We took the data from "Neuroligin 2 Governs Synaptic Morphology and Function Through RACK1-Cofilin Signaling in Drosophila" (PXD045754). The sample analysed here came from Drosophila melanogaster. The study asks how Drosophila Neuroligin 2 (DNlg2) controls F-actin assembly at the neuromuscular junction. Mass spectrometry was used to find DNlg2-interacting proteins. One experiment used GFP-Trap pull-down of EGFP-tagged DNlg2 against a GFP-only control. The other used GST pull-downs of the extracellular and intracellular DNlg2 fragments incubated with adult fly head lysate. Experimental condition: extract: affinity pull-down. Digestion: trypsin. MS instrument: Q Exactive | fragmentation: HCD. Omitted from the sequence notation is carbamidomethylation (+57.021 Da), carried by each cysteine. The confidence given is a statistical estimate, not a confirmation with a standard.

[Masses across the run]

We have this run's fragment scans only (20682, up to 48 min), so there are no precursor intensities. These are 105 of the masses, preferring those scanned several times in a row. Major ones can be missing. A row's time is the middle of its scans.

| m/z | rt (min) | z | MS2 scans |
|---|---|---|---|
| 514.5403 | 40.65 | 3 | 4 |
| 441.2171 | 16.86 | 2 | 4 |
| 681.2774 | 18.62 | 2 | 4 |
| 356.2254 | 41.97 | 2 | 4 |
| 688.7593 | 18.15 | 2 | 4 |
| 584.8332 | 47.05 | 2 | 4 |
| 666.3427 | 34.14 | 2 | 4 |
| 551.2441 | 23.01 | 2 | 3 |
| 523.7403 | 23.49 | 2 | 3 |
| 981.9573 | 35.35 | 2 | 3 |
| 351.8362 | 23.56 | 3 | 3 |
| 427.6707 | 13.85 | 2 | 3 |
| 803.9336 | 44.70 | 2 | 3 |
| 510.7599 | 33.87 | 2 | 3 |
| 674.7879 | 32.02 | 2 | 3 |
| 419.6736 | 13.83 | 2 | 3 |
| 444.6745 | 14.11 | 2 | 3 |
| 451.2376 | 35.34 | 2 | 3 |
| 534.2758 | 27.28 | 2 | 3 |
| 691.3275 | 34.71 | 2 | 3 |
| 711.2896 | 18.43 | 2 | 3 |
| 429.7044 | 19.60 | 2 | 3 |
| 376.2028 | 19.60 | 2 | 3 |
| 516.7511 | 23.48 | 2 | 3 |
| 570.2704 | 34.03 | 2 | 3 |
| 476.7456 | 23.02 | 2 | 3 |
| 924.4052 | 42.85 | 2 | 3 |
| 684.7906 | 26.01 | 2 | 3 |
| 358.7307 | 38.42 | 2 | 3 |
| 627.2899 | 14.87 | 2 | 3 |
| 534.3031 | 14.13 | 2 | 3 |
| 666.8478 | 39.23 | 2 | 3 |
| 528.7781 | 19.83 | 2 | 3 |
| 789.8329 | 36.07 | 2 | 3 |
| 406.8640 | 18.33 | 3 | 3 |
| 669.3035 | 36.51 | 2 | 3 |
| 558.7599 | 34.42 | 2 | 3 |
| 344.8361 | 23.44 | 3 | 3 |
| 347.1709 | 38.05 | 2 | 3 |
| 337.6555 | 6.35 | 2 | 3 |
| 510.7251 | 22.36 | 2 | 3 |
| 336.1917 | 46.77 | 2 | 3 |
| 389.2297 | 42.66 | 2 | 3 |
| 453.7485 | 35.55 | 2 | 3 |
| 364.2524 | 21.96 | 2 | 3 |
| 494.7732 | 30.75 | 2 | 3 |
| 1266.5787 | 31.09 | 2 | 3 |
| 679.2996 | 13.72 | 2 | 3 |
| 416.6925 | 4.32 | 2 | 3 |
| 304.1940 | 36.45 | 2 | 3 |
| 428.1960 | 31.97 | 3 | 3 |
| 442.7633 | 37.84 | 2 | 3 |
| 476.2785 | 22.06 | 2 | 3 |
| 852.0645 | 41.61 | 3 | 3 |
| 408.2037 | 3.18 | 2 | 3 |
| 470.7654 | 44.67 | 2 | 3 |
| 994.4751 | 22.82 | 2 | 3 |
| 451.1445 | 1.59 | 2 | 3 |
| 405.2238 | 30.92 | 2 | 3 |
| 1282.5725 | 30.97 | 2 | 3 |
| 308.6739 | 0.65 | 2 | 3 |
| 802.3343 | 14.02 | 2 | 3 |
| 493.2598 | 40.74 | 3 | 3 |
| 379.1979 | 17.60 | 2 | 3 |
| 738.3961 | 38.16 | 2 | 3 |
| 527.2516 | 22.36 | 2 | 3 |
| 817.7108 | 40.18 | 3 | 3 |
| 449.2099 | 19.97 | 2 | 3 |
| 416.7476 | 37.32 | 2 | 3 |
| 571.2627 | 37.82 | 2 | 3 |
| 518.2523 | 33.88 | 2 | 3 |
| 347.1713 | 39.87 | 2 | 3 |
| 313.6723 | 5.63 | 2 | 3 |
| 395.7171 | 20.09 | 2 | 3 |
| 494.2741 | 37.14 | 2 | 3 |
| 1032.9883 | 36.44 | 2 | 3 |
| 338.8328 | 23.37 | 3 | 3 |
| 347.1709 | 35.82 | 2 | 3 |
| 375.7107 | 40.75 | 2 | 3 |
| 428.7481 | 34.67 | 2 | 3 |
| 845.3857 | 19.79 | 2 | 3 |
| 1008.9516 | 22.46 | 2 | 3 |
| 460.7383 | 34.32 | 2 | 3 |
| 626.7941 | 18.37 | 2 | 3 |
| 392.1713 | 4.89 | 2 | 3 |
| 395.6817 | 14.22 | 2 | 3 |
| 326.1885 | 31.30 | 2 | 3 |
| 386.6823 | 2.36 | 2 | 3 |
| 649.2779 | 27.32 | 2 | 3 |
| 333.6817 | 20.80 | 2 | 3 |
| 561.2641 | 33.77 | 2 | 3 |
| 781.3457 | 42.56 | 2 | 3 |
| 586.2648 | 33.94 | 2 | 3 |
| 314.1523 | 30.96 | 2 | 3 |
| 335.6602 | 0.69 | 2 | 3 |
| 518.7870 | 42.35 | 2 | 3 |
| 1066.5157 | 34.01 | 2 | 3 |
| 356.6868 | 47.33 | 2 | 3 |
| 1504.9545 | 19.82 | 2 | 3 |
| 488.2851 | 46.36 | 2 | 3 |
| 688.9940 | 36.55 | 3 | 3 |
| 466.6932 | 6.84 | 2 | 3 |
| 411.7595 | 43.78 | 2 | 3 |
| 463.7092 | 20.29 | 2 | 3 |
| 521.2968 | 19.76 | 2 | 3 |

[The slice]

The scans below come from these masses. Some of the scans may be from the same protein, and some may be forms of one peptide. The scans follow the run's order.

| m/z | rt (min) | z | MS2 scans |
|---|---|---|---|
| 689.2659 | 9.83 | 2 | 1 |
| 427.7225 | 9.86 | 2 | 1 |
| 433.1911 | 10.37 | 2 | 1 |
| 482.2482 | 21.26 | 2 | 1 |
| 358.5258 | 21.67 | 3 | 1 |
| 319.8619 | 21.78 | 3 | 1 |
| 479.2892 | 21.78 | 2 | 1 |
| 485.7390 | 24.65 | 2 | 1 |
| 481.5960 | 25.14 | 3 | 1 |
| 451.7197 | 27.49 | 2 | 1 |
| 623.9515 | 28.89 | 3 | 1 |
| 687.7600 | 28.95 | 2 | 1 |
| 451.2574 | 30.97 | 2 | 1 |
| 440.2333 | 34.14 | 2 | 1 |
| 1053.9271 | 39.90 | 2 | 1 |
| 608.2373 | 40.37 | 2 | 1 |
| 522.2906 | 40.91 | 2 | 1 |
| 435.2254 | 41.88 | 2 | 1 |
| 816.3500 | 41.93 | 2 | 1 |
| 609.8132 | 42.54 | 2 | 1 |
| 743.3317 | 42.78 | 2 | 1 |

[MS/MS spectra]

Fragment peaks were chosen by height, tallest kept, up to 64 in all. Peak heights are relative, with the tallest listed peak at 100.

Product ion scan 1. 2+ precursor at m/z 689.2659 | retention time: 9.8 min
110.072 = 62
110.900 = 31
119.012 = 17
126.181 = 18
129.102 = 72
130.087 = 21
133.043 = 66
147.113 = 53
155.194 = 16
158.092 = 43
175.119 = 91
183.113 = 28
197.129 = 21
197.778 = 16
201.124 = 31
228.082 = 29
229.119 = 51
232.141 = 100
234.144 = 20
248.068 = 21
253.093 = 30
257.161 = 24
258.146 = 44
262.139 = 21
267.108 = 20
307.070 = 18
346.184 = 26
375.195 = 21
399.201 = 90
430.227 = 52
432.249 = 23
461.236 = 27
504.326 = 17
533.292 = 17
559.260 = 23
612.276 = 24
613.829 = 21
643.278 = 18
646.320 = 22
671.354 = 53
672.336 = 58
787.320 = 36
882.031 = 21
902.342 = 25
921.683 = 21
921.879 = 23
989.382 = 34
Explained peaks: y3 = 399.201, y1-H2O = 129.102, imm(C(cam)) = 133.043, imm(H) = 110.072, y1 = 147.113, b2 = 229.119, y7 = 787.320, y9 = 989.382, a2 = 201.124, y8 = 902.342, y1-NH3 = 130.087, y2 = 262.139, y5 = 643.278
Interpretation: IDCSDGSDEHDK (confident)
Source protein: Vitellogenin receptor Yl (yl, P98163)

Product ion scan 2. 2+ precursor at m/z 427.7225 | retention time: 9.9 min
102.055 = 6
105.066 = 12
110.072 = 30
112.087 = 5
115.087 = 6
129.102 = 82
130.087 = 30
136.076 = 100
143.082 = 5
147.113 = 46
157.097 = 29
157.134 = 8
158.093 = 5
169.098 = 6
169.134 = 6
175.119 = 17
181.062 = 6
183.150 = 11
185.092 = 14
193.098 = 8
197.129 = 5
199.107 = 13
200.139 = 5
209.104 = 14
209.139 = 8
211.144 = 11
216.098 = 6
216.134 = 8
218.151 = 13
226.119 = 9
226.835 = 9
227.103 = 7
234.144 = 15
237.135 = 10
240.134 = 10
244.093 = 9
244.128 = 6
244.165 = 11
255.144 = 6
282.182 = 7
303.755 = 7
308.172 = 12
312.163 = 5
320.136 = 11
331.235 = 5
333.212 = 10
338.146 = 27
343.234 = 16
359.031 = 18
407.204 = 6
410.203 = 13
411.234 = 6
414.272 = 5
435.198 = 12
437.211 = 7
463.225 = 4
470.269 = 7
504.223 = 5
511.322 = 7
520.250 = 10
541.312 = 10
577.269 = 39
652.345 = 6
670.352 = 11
Explained peaks: y1-H2O = 129.102, y1 = 147.113, y1-NH3 = 130.087, imm(H) = 110.072, a2 = 157.097, internal EAH = 338.146, y2 = 234.144, b2 = 185.092, internal PEAH = 435.198, internal AHV = 308.172, y6 = 670.352, internal EAH-H2O = 320.136, y5 = 541.312, y3 = 333.212, y2-H2O = 216.134, internal EAHV = 437.211, y4 = 470.269, y6-H2O = 652.345, imm(E) = 102.055, b5-H2O = 504.223
Interpretation: SPEAHVSK (confident)
Source protein: Translation initiation factor eIF2B subunit epsilon (EG:86E4.1, O46090)

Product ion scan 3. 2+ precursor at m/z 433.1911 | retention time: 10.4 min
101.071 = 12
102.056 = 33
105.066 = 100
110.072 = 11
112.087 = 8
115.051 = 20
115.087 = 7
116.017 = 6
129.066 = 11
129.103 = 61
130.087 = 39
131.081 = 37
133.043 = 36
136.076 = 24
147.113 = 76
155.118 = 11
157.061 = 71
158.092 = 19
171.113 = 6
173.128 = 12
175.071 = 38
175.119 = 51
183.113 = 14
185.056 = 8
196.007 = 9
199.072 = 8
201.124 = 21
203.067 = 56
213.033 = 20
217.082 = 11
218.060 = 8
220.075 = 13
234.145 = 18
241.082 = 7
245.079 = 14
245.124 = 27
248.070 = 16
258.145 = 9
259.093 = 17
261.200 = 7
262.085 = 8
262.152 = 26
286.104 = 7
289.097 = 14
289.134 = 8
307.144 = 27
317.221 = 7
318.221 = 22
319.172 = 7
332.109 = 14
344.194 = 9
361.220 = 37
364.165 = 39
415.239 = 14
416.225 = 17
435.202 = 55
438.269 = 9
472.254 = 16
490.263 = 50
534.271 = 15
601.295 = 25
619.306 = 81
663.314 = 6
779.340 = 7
Explained peaks: y1 = 147.113, y1-H2O = 129.103, b2 = 203.067, y4 = 435.202, y1-NH3 = 130.087, y3 = 364.165, a2 = 175.071, imm(C(cam)) = 133.043, imm(E) = 102.056, y2 = 307.144, y5 = 534.271, b3 = 332.109, internal AGC = 289.097, y2-H2O = 289.134, b2-H2O = 185.056, y6 = 663.314
Interpretation: SDEVAGCK (confident)
Source protein: Vitellogenin receptor Yl (yl, P98163)

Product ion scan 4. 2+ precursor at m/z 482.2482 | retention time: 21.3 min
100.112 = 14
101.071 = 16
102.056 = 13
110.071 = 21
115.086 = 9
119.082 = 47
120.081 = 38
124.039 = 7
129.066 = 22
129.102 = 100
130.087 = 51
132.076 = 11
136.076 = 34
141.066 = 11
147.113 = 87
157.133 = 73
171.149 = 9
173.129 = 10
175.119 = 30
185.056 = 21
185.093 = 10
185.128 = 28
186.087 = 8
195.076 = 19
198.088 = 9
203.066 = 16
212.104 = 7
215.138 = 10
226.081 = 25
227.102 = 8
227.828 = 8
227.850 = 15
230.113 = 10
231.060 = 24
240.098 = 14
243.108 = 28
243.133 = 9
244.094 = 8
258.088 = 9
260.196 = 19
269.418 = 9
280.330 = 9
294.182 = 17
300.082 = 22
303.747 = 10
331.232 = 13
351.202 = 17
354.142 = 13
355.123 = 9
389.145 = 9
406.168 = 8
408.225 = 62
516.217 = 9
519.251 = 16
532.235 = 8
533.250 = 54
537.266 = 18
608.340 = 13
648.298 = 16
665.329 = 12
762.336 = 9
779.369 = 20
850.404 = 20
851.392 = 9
Explained peaks: y1-H2O = 129.102, y1 = 147.113, a2 = 157.133, y4 = 408.225, y1-NH3 = 130.087, imm(F) = 120.081, b2 = 185.128, internal EGG-H2O = 226.081, y7 = 779.369, y8 = 850.404, y5 = 537.266, y3 = 351.202, y2 = 294.182, imm(Q) = 101.071, y5-H2O = 519.251, y6-NH3 = 648.298, imm(E) = 102.056, y6 = 665.329, y7-NH3 = 762.336, internal EGG = 244.094
Interpretation: LANQEGGFK (confident)
Source protein: Phenylalanine--tRNA ligase alpha subunit (alpha-PheRS, Q9W3J5)

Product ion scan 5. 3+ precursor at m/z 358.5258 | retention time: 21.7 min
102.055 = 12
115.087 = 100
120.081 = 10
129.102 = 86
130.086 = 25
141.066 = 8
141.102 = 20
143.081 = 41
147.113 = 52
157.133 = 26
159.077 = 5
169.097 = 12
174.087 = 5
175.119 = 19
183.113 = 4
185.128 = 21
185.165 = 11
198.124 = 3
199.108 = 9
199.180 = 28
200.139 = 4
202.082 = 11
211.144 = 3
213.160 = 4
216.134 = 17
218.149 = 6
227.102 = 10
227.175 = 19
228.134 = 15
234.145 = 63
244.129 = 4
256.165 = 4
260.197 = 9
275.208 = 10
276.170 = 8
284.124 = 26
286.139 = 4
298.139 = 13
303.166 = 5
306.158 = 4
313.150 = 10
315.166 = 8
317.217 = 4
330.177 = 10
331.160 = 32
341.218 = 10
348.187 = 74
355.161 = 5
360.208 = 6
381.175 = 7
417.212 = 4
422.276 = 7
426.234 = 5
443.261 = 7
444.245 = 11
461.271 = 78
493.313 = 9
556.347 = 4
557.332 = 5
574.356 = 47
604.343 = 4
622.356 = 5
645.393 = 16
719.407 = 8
Explained peaks: y1-H2O = 129.102, y1 = 147.113, y1-NH3 = 130.086, a2 = 141.102, imm(E) = 102.055, b2 = 169.097, imm(F) = 120.081, y2 = 275.208, y4 = 493.313, y6 = 719.407, y3 = 422.276, y6++ = 360.208, y5-NH3++ = 303.166, b4 = 355.161, y5 = 622.356, y5-H2O = 604.343
Interpretation: APADPEAFKK (confident)
Source protein: Glutathione S-transferase D1 (GstD1, P20432)

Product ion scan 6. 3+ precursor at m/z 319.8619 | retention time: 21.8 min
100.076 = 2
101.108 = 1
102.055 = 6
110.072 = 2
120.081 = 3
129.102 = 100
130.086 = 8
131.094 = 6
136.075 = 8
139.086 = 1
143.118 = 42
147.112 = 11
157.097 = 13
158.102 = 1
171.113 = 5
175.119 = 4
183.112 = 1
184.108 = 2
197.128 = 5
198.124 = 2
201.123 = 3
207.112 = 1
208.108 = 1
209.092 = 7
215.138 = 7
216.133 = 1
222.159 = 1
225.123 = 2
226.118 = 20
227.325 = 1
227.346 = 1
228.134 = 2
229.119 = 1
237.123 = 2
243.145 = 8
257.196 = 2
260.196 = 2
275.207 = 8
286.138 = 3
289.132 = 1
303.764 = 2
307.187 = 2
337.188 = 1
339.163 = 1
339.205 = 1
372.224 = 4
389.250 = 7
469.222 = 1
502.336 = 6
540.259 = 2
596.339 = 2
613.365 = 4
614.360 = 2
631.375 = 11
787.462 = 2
Explained peaks: y1-H2O = 129.102, a2 = 143.118, y1 = 147.112, y5 = 631.375, y2 = 275.207, y1-NH3 = 130.086, y3 = 389.250, y4 = 502.336, imm(E) = 102.055, b2 = 171.113, y5-H2O = 613.365, y3-NH3 = 372.224, internal GVE = 286.138, y5-H2O++ = 307.187, y7 = 787.462, y2-H2O = 257.196, b3 = 228.134, imm(K) = 101.108
Interpretation: AVGVELNKK (confident)
Source protein: Glutathione S-transferase D1 (GstD1, P20432)

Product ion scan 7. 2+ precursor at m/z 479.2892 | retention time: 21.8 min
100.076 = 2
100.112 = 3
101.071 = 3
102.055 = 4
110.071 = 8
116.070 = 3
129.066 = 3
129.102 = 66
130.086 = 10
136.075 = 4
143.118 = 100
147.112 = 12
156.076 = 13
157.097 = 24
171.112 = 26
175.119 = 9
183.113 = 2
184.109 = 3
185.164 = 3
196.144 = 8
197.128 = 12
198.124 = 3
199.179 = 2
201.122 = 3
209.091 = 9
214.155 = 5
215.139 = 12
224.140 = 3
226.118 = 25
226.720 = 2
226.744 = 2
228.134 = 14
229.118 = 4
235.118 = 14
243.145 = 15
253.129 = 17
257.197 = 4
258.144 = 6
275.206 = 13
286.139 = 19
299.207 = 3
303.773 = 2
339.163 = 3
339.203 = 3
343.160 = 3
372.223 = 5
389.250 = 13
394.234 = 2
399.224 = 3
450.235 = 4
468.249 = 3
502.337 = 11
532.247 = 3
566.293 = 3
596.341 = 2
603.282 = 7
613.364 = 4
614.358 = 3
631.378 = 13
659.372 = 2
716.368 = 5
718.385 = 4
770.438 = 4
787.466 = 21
Same neutral mass as scan 6, at another charge and at about the same time. Recurring here: that scan's b2, b3, y1, y2, y3, y4, y5 and y7.
Explained peaks: a2 = 143.118, y1-H2O = 129.102, b2 = 171.112, internal VG = 157.097, y7 = 787.466, internal GVE = 286.139, internal NK = 243.145, b3 = 228.134, y5 = 631.378, y3 = 389.250, y2 = 275.206, y1 = 147.112, y4 = 502.337, y1-NH3 = 130.086, y3-NH3 = 372.223, imm(E) = 102.055, y7-NH3 = 770.438, y5-H2O = 613.364, internal VE = 229.118, y2-H2O = 257.197, internal GVEL = 399.224, internal VE-CO = 201.122, y7++ = 394.234
Interpretation: AVGVELNKK (confident)
Source protein: Glutathione S-transferase D1 (GstD1, P20432)

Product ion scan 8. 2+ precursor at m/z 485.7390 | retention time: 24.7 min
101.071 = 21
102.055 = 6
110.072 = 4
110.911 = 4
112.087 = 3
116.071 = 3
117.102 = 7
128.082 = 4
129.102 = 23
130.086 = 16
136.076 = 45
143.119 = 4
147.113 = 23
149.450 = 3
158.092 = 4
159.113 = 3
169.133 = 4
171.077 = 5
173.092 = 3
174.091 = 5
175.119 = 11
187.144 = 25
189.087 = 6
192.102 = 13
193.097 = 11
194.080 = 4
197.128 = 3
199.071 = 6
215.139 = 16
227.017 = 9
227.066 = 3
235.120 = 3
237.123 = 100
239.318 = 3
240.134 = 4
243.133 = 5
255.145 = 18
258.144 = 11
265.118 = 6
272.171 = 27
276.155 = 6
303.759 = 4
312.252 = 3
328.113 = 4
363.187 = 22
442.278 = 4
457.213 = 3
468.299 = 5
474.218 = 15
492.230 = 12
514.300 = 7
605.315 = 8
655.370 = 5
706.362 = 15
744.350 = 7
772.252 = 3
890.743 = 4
Explained peaks: a2 = 237.123, imm(Y) = 136.076, internal TI-CO = 187.144, y1 = 147.113, y1-H2O = 129.102, y3 = 363.187, internal TI = 215.139, y1-NH3 = 130.086, y6 = 706.362, y4-H2O = 474.218, y4 = 492.230, y2-H2O = 258.144, y5 = 605.315, y2 = 276.155, imm(E) = 102.055, b2 = 265.118, internal IE = 243.133, internal TI-H2O = 197.128
Interpretation: TYTIESEK (confident)
Source protein: Larval serum protein 1 beta chain (Lsp1beta, P11996)

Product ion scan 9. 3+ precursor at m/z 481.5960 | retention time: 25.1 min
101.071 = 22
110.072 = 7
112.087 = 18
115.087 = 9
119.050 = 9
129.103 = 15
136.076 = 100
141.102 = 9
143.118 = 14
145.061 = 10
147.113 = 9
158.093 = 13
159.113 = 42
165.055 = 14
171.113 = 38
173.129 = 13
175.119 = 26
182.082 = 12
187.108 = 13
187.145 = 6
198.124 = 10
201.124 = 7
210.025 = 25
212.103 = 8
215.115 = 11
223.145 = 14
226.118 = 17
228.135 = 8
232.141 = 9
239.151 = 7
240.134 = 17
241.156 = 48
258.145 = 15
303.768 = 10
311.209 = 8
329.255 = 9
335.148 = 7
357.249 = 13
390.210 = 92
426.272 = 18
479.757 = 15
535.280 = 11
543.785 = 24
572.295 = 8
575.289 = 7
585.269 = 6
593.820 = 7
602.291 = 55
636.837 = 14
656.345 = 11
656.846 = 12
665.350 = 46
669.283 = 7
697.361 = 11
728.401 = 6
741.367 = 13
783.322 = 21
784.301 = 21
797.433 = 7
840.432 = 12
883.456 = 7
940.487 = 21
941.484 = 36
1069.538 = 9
Explained peaks: y4 = 390.210, y6 = 602.291, y13++ = 665.350, internal SV-CO = 159.113, b2 = 171.113, y9-NH3 = 941.484, y1 = 175.119, y10++ = 543.785, imm(Q) = 101.071, y9-H2O = 940.487, imm(R-NH3) = 112.087, b3-H2O = 240.134, y9++ = 479.757, b3 = 258.145, a2 = 143.118, y12++ = 636.837, internal SV = 187.108, y7-NH3 = 741.367, internal TV-CO = 173.129, y1-NH3 = 158.093, y13-H2O++ iso1 = 656.846, y8-NH3 = 840.432, y13-H2O++ = 656.345, y2-NH3 = 215.115, internal GS = 145.061, y2 = 232.141, y10-NH3 = 1069.538, internal VQ = 228.135, internal TV = 201.124, y6-NH3 = 585.269
Interpretation: LGSVQTVRPDGTGR (confident)
Source protein: Vitellogenin receptor Yl (yl, P98163)

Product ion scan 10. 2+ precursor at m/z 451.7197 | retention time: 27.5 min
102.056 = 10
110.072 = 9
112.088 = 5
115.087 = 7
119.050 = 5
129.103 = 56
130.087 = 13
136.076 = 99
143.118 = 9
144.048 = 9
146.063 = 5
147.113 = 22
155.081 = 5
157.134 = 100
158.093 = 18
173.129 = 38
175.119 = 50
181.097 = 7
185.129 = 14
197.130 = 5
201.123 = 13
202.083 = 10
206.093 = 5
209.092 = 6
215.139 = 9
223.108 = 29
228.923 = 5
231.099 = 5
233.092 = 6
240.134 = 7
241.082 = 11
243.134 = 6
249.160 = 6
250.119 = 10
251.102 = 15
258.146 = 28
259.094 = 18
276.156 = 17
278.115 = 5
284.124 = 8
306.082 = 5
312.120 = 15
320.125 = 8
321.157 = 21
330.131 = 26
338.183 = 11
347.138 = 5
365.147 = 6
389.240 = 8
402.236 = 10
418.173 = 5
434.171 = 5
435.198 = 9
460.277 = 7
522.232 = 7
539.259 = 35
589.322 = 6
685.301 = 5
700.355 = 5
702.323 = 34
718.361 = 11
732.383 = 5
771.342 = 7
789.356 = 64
Explained peaks: imm(Y) = 136.076, y6 = 789.356, y1 = 175.119, a2 = 173.129, y4 = 539.259, y5 = 702.323, internal SY-CO = 223.108, y2-NH3 = 321.157, y1-NH3 = 158.093, internal SY = 251.102, b2 = 201.123, y2 = 338.183, internal SN = 202.083, internal NY-CO = 250.119, y3-NH3 = 435.198, y6-H2O = 771.342, y4-NH3 = 522.232, internal SY-H2O = 233.092, internal YSN = 365.147, internal NY = 278.115, internal YSN-H2O = 347.138, y5-NH3 = 685.301, imm(R-NH3) = 112.088
Interpretation: ISYSNYR (confident)
Source protein: Vitellogenin receptor Yl (yl, P98163)
Apparently also in the isolation window: AIEEAIEK [z=2] - y1 = 147.113, b2 = 185.129, y2 = 276.156, y3 = 389.240, y4 = 460.277, y5 = 589.322, y6 = 718.361

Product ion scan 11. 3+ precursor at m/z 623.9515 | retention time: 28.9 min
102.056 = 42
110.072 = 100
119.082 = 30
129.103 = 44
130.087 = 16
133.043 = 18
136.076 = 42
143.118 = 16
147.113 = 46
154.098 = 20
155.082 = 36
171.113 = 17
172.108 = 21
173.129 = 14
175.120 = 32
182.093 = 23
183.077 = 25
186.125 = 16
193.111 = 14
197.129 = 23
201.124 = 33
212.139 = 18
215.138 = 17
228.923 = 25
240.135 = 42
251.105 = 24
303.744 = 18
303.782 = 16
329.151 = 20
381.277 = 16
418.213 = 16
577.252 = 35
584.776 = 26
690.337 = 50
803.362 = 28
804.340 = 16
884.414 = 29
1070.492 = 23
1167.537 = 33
Explained peaks: imm(H) = 110.072, y6 = 690.337, imm(E) = 102.056, y5 = 577.252, y11 = 1167.537, y1 = 175.120, y8 = 884.414, b2-NH3 = 183.077, b2-H2O = 182.093, y10 = 1070.492, a2 = 172.108, imm(C(cam)) = 133.043
Interpretation: QAEITCPGEGHLCANGR (fairly confident)
Source protein: Vitellogenin receptor Yl (yl, P98163)

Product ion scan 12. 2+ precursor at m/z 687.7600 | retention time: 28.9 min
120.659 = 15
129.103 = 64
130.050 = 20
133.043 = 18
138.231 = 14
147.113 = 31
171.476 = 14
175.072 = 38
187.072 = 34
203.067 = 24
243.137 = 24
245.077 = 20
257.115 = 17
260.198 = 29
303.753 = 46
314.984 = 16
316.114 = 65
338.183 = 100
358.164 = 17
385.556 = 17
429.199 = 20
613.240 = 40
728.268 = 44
Explained peaks: y2 = 338.183, y5 = 728.268, y4 = 613.240, a2 = 175.072, b2 = 203.067, imm(C(cam)) = 133.043, internal DEL = 358.164
Interpretation: DSSDELDCDYR (fairly confident)
Source protein: Vitellogenin receptor Yl (yl, P98163)

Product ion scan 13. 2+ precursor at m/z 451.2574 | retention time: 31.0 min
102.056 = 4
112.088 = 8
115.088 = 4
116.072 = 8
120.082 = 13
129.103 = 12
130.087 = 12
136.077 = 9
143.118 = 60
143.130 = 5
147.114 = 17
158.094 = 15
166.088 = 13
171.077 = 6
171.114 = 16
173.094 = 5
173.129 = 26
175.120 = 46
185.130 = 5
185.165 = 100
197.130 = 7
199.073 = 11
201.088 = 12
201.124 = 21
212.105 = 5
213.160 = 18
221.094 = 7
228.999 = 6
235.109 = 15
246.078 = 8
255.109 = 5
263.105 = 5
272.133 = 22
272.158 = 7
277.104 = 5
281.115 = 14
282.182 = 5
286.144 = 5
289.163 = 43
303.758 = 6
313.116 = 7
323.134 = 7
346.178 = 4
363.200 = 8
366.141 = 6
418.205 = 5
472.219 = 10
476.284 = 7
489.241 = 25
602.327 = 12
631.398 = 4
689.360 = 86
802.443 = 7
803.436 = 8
Explained peaks: a2 = 185.165, y6 = 689.360, y1 = 175.120, y2 = 289.163, internal IS-CO = 173.129, y4 = 489.241, y2-NH3 = 272.133, internal IS = 201.124, b2 = 213.160, y1-NH3 = 158.094, y5 = 602.327, internal AE = 201.088, y4-NH3 = 472.219, imm(R-NH3) = 112.088, y7 = 802.443, internal LA = 185.130, internal AE-CO = 173.094, b3-H2O = 282.182, y3 = 418.205, imm(E) = 102.056
Interpretation: VISLAENR (confident)
Source protein: Larval serum protein 1 beta chain (Lsp1beta, P11996)

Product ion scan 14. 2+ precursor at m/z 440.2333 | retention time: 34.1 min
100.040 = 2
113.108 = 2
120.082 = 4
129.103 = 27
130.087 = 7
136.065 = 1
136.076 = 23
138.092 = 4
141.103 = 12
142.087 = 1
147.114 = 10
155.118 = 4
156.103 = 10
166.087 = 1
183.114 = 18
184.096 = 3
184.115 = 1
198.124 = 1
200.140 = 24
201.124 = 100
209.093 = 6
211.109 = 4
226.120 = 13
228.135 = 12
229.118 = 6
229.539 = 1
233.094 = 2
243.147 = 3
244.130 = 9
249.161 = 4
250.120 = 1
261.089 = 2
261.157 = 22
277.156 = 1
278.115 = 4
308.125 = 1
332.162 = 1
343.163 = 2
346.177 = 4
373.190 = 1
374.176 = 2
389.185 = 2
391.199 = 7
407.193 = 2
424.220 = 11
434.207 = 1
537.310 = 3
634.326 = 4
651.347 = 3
Explained peaks: a2 = 201.124, y1-H2O = 129.103, internal LN-CO = 200.140, imm(Y) = 136.076, y2 = 261.157, internal LN = 228.135, y3 = 424.220, y1 = 147.114, y2-NH3 = 244.130, y1-NH3 = 130.087, internal NLY = 391.199, b2 = 229.118, internal LY-CO = 249.161, internal YN = 278.115, b2-H2O = 211.109, y5-NH3 = 634.326, y4 = 537.310, y5 = 651.347, y2-H2O = 243.147, y3-NH3 = 407.193, b3 = 343.163, internal LY = 277.156, internal YN-CO = 250.120
Interpretation: DLNLYNK (confident)
Source protein: Larval serum protein 1 beta chain (Lsp1beta, P11996)

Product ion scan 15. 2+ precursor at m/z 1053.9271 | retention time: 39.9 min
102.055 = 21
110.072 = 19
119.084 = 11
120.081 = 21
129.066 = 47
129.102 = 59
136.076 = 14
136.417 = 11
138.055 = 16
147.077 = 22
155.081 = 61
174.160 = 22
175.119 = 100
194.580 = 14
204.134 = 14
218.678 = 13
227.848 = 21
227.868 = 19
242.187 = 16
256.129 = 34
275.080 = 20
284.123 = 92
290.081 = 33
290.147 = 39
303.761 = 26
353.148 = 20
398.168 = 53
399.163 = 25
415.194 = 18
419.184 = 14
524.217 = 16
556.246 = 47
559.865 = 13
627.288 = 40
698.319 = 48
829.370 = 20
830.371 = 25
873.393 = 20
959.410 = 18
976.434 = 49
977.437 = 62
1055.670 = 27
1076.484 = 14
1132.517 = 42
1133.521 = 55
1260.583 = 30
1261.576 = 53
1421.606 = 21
Explained peaks: y1 = 175.119, internal PGE = 284.123, y10 iso1 = 1133.521, internal PGEN = 398.168, y8 = 976.434, y6 = 698.319, y4 = 556.246, y10 = 1132.517, y5 = 627.288, y2 = 290.147, b2 = 290.081, y12 = 1260.583, a1 = 102.055, imm(F) = 120.081, y7 = 829.370, imm(H) = 110.072, y8-NH3 = 959.410, y3 = 419.184
Interpretation: ECPGENCGAGVFMAAHEDR (confident)
Source protein: Ubiquitin-ribosomal protein eS31 fusion protein (RpS27A, P15357)

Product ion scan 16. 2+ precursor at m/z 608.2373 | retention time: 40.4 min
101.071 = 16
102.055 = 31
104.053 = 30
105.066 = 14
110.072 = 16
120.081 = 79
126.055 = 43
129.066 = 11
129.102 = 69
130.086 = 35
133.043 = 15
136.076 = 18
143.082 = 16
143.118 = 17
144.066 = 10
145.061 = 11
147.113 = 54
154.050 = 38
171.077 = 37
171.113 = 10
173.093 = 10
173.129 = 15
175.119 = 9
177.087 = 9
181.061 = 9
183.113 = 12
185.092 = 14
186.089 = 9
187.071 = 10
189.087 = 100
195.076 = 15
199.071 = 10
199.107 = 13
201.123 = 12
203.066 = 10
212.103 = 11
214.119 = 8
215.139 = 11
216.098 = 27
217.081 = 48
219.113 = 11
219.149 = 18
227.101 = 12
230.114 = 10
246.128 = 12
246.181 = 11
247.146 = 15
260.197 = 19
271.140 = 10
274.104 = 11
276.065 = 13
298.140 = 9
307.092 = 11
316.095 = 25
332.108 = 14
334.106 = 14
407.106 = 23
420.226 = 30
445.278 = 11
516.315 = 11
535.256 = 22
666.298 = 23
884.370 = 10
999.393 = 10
Explained peaks: a2 = 189.087, y1-H2O = 129.102, y1 = 147.113, b2 = 217.081, y1-NH3 = 130.086, imm(E) = 102.055, imm(M) = 104.053, y3 = 420.226, internal DSM-H2O = 316.095, internal MDC = 407.106, y5 = 666.298, y4 = 535.256, y2 = 260.197, imm(C(cam)) = 133.043, internal DSM = 334.106, b3 = 332.108, b2-H2O = 199.071, y8 = 999.393, y7 = 884.370
Interpretation: SEDSMMDCLK (confident)
Source protein: Translation initiation factor eIF2B subunit epsilon (EG:86E4.1, O46090)

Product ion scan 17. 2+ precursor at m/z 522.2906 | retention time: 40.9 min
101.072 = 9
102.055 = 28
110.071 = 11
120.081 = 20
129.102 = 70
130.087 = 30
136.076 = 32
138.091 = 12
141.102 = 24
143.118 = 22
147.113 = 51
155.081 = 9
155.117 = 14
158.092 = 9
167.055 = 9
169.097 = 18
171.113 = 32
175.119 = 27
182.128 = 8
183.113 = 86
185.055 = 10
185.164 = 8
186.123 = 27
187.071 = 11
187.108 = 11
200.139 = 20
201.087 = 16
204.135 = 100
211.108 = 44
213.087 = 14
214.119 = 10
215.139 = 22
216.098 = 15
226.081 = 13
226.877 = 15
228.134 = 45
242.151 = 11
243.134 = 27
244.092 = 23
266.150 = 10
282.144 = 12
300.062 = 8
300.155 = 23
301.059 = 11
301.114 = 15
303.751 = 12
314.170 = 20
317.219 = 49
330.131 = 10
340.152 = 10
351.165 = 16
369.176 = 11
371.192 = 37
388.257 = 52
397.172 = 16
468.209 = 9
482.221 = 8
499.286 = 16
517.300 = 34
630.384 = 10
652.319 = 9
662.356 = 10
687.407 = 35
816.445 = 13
Explained peaks: y2 = 204.135, y1-H2O = 129.102, y4 = 388.257, y1 = 147.113, y3 = 317.219, b2 = 228.134, b2-NH3 = 211.108, internal GLEA = 371.192, y7 = 687.407, y5 = 517.300, y1-NH3 = 130.087, imm(E) = 102.055, y2-H2O = 186.123, internal EGL = 300.155, a2 = 200.139, internal LEA = 314.170, y5-H2O = 499.286, b4-NH3 = 397.172, internal NEG = 301.114, y8 = 816.445, internal EGL-H2O = 282.144, y2-NH3 = 187.108, internal ALG = 242.151, b3-NH3 = 340.152, y6 = 630.384
Interpretation: LNEGLEALGK (confident)
Source protein: LD34147p (Dmel\CG5080, Q7K3E2)

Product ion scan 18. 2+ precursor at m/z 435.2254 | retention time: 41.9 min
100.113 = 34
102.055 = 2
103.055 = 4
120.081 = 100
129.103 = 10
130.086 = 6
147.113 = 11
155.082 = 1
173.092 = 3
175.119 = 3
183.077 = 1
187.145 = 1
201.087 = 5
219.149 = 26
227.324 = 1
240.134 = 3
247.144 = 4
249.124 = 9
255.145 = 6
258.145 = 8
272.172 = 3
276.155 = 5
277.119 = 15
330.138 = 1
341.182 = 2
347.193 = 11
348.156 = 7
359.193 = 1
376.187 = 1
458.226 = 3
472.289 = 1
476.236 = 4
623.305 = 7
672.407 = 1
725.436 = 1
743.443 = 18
Explained peaks: imm(F) = 120.081, a2 = 219.149, internal FE = 277.119, y1 = 147.113, y3 = 347.193, y1-H2O = 129.103, internal FE-CO = 249.124, y2-H2O = 258.145, y5 = 623.305, internal FEA = 348.156, y1-NH3 = 130.086, y2 = 276.155, internal EA = 201.087, b2 = 247.144, y4 = 476.236, internal EA-CO = 173.092, y4-H2O = 458.226, imm(E) = 102.055, internal VFE = 376.187, internal EA-H2O = 183.077
Interpretation: FVFEAEK (confident)
Source protein: Larval serum protein 1 beta chain (Lsp1beta, P11996)

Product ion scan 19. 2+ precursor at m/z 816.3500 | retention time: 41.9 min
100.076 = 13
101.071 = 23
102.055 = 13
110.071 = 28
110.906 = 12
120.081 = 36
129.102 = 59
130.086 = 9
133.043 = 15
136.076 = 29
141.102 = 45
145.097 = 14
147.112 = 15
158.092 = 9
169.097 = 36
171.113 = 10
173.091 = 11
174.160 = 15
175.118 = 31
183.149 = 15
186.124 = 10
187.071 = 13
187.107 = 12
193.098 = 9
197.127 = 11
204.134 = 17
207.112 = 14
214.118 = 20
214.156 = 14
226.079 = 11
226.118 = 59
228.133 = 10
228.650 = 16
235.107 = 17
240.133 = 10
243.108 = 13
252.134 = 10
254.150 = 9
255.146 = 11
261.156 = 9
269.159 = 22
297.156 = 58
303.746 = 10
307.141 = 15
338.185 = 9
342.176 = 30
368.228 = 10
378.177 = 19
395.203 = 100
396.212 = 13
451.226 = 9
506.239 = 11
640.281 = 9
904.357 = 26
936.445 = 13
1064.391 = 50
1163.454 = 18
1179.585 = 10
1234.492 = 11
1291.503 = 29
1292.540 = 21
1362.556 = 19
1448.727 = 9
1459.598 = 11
Explained peaks: y3 = 395.203, internal PAG = 226.118, internal PAGA = 297.156, y8 = 1064.391, imm(F) = 120.081, y1 = 175.118, y11 = 1291.503, imm(Y) = 136.076, y7 = 904.357, y3-NH3 = 378.177, y12 = 1362.556, y9 = 1163.454, imm(C(cam)) = 133.043, a2 = 145.097, y10 = 1234.492, y13 = 1459.598, b2 = 173.091, internal GAV = 228.133, b3-H2O = 252.134, y2 = 338.185, y1-NH3 = 158.092, b6-H2O = 451.226
Interpretation: ATPAGAVCSCFDGYR (confident)
Source protein: Vitellogenin receptor Yl (yl, P98163)

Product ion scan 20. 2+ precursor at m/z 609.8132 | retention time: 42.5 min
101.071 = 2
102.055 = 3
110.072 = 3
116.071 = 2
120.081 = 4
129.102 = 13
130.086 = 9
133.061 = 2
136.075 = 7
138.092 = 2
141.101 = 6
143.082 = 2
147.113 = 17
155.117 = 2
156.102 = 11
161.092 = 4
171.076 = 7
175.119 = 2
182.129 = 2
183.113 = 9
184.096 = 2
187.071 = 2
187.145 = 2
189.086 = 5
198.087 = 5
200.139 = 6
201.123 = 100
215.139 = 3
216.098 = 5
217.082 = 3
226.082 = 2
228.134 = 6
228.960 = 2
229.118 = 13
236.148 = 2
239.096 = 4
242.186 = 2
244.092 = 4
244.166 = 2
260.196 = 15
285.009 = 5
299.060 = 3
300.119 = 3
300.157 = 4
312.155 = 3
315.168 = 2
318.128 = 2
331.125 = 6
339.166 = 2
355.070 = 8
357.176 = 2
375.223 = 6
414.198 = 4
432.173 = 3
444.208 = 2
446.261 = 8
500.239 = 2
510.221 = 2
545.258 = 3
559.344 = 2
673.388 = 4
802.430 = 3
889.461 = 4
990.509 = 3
Explained peaks: a2 = 201.123, y1 = 147.113, y2 = 260.196, y1-H2O = 129.102, b2 = 229.118, y1-NH3 = 130.086, y4 = 446.261, internal TS-H2O = 171.076, y3 = 375.223, internal NL-CO = 200.139, internal NL = 228.134, internal SEN = 331.125, internal TS = 189.086, internal EN-CO = 216.098, internal LAD = 300.157, internal NLAD = 414.198, y8 = 889.461, internal TS-CO = 161.092, y6 = 673.388, internal EN = 244.092, b3-H2O = 312.155, y7 = 802.430, internal IT = 215.139, y9 = 990.509, internal TSE-H2O = 300.119, internal TSEN = 432.173, internal SE = 217.082, imm(E) = 102.055, y5 = 559.344, internal IT-CO = 187.145, internal ENL-H2O = 339.166, internal SENL = 444.208, internal EN-H2O = 226.082, y2-H2O = 242.186, internal AD = 187.071, internal ENL = 357.176, internal TSE = 318.128
Interpretation: DITSENLADIK (confident)
Source protein: E3 ubiquitin-protein ligase ariadne-1 (ari-1, Q94981)

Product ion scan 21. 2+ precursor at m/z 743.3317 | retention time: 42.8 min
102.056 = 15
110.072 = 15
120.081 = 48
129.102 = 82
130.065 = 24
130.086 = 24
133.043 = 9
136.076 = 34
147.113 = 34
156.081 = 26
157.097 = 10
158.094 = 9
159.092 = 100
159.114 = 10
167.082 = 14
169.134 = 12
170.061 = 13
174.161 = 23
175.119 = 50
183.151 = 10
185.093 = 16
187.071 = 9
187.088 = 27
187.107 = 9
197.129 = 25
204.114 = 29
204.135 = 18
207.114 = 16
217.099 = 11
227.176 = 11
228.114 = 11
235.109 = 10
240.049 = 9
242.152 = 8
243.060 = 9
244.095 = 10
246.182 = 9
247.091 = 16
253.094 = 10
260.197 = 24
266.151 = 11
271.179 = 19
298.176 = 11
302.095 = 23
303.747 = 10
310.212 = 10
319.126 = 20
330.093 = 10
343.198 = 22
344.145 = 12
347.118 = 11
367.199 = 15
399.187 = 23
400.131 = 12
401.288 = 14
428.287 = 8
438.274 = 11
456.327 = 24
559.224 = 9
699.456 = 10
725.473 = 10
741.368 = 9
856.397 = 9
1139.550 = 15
Explained peaks: imm(W) = 159.092, y1-H2O = 129.102, y1 = 147.113, imm(Y) = 136.076, y1-NH3 = 130.086, internal PSVD = 399.187, a2 = 319.126, y10 = 1139.550, b2 = 347.118, y6 = 741.368, y7 = 856.397, internal PSVDC = 559.224, imm(C(cam)) = 133.043, y2 = 246.182
Interpretation: WCPSVDCTYAVK (fairly confident)
Source protein: E3 ubiquitin-protein ligase ariadne-1 (ari-1, Q94981)

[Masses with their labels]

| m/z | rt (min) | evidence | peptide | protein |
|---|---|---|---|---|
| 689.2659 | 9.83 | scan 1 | IDCSDGSDEHDK | yl |
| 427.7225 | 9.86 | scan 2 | SPEAHVSK | EG:86E4.1 |
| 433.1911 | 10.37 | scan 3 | SDEVAGCK | yl |
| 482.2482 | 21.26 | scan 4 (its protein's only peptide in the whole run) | LANQEGGFK | alpha-PheRS (rests on one peptide) |
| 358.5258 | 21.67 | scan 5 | APADPEAFKK | GstD1 |
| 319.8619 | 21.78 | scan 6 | AVGVELNKK | GstD1 |
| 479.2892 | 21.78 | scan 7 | AVGVELNKK | GstD1 |
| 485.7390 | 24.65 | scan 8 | TYTIESEK | Lsp1beta |
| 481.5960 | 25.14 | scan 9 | LGSVQTVRPDGTGR | yl |
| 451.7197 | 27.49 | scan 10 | ISYSNYR | yl |
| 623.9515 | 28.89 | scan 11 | QAEITCPGEGHLCANGR | yl |
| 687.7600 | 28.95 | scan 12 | DSSDELDCDYR | yl |
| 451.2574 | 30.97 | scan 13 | VISLAENR | Lsp1beta |
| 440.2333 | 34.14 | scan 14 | DLNLYNK | Lsp1beta |
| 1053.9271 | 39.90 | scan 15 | ECPGENCGAGVFMAAHEDR | RpS27A |
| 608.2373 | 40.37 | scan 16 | SEDSMMDCLK | EG:86E4.1 |
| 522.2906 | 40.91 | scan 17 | LNEGLEALGK | LD34147p (Q7K3E2) |
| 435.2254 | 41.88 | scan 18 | FVFEAEK | Lsp1beta |
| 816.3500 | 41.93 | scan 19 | ATPAGAVCSCFDGYR | yl |
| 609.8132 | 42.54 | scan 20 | DITSENLADIK | ari-1 |
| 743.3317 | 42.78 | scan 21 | WCPSVDCTYAVK | ari-1 |

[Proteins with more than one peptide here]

- Scans 1, 3, 9, 10, 11, 12 and 19: 7 peptides of Vitellogenin receptor Yl (yl, P98163). These scans cover residues 117-127, 214-238, 582-595, 896-902, 1181-1192 and 1394-1408 of its 1984 residues.
- Scans 2 and 16: 2 peptides of Translation initiation factor eIF2B subunit epsilon (EG:86E4.1, O46090). These scans cover residues 311-318 and 586-595 of its 669 residues.
- Scans 5, 6 and 7: 2 peptides of Glutathione S-transferase D1 (GstD1, P20432). These scans cover residues 22-30 and 121-130 of its 209 residues.
- Scans 8, 13, 14 and 18: 4 peptides of Larval serum protein 1 beta chain (Lsp1beta, P11996). These scans cover residues 173-179, 277-283, 573-580 and 600-607 of its 789 residues.
- Scans 20 and 21: 2 peptides of E3 ubiquitin-protein ligase ariadne-1 (ari-1, Q94981). These scans cover residues 222-233 and 459-469 of its 503 residues.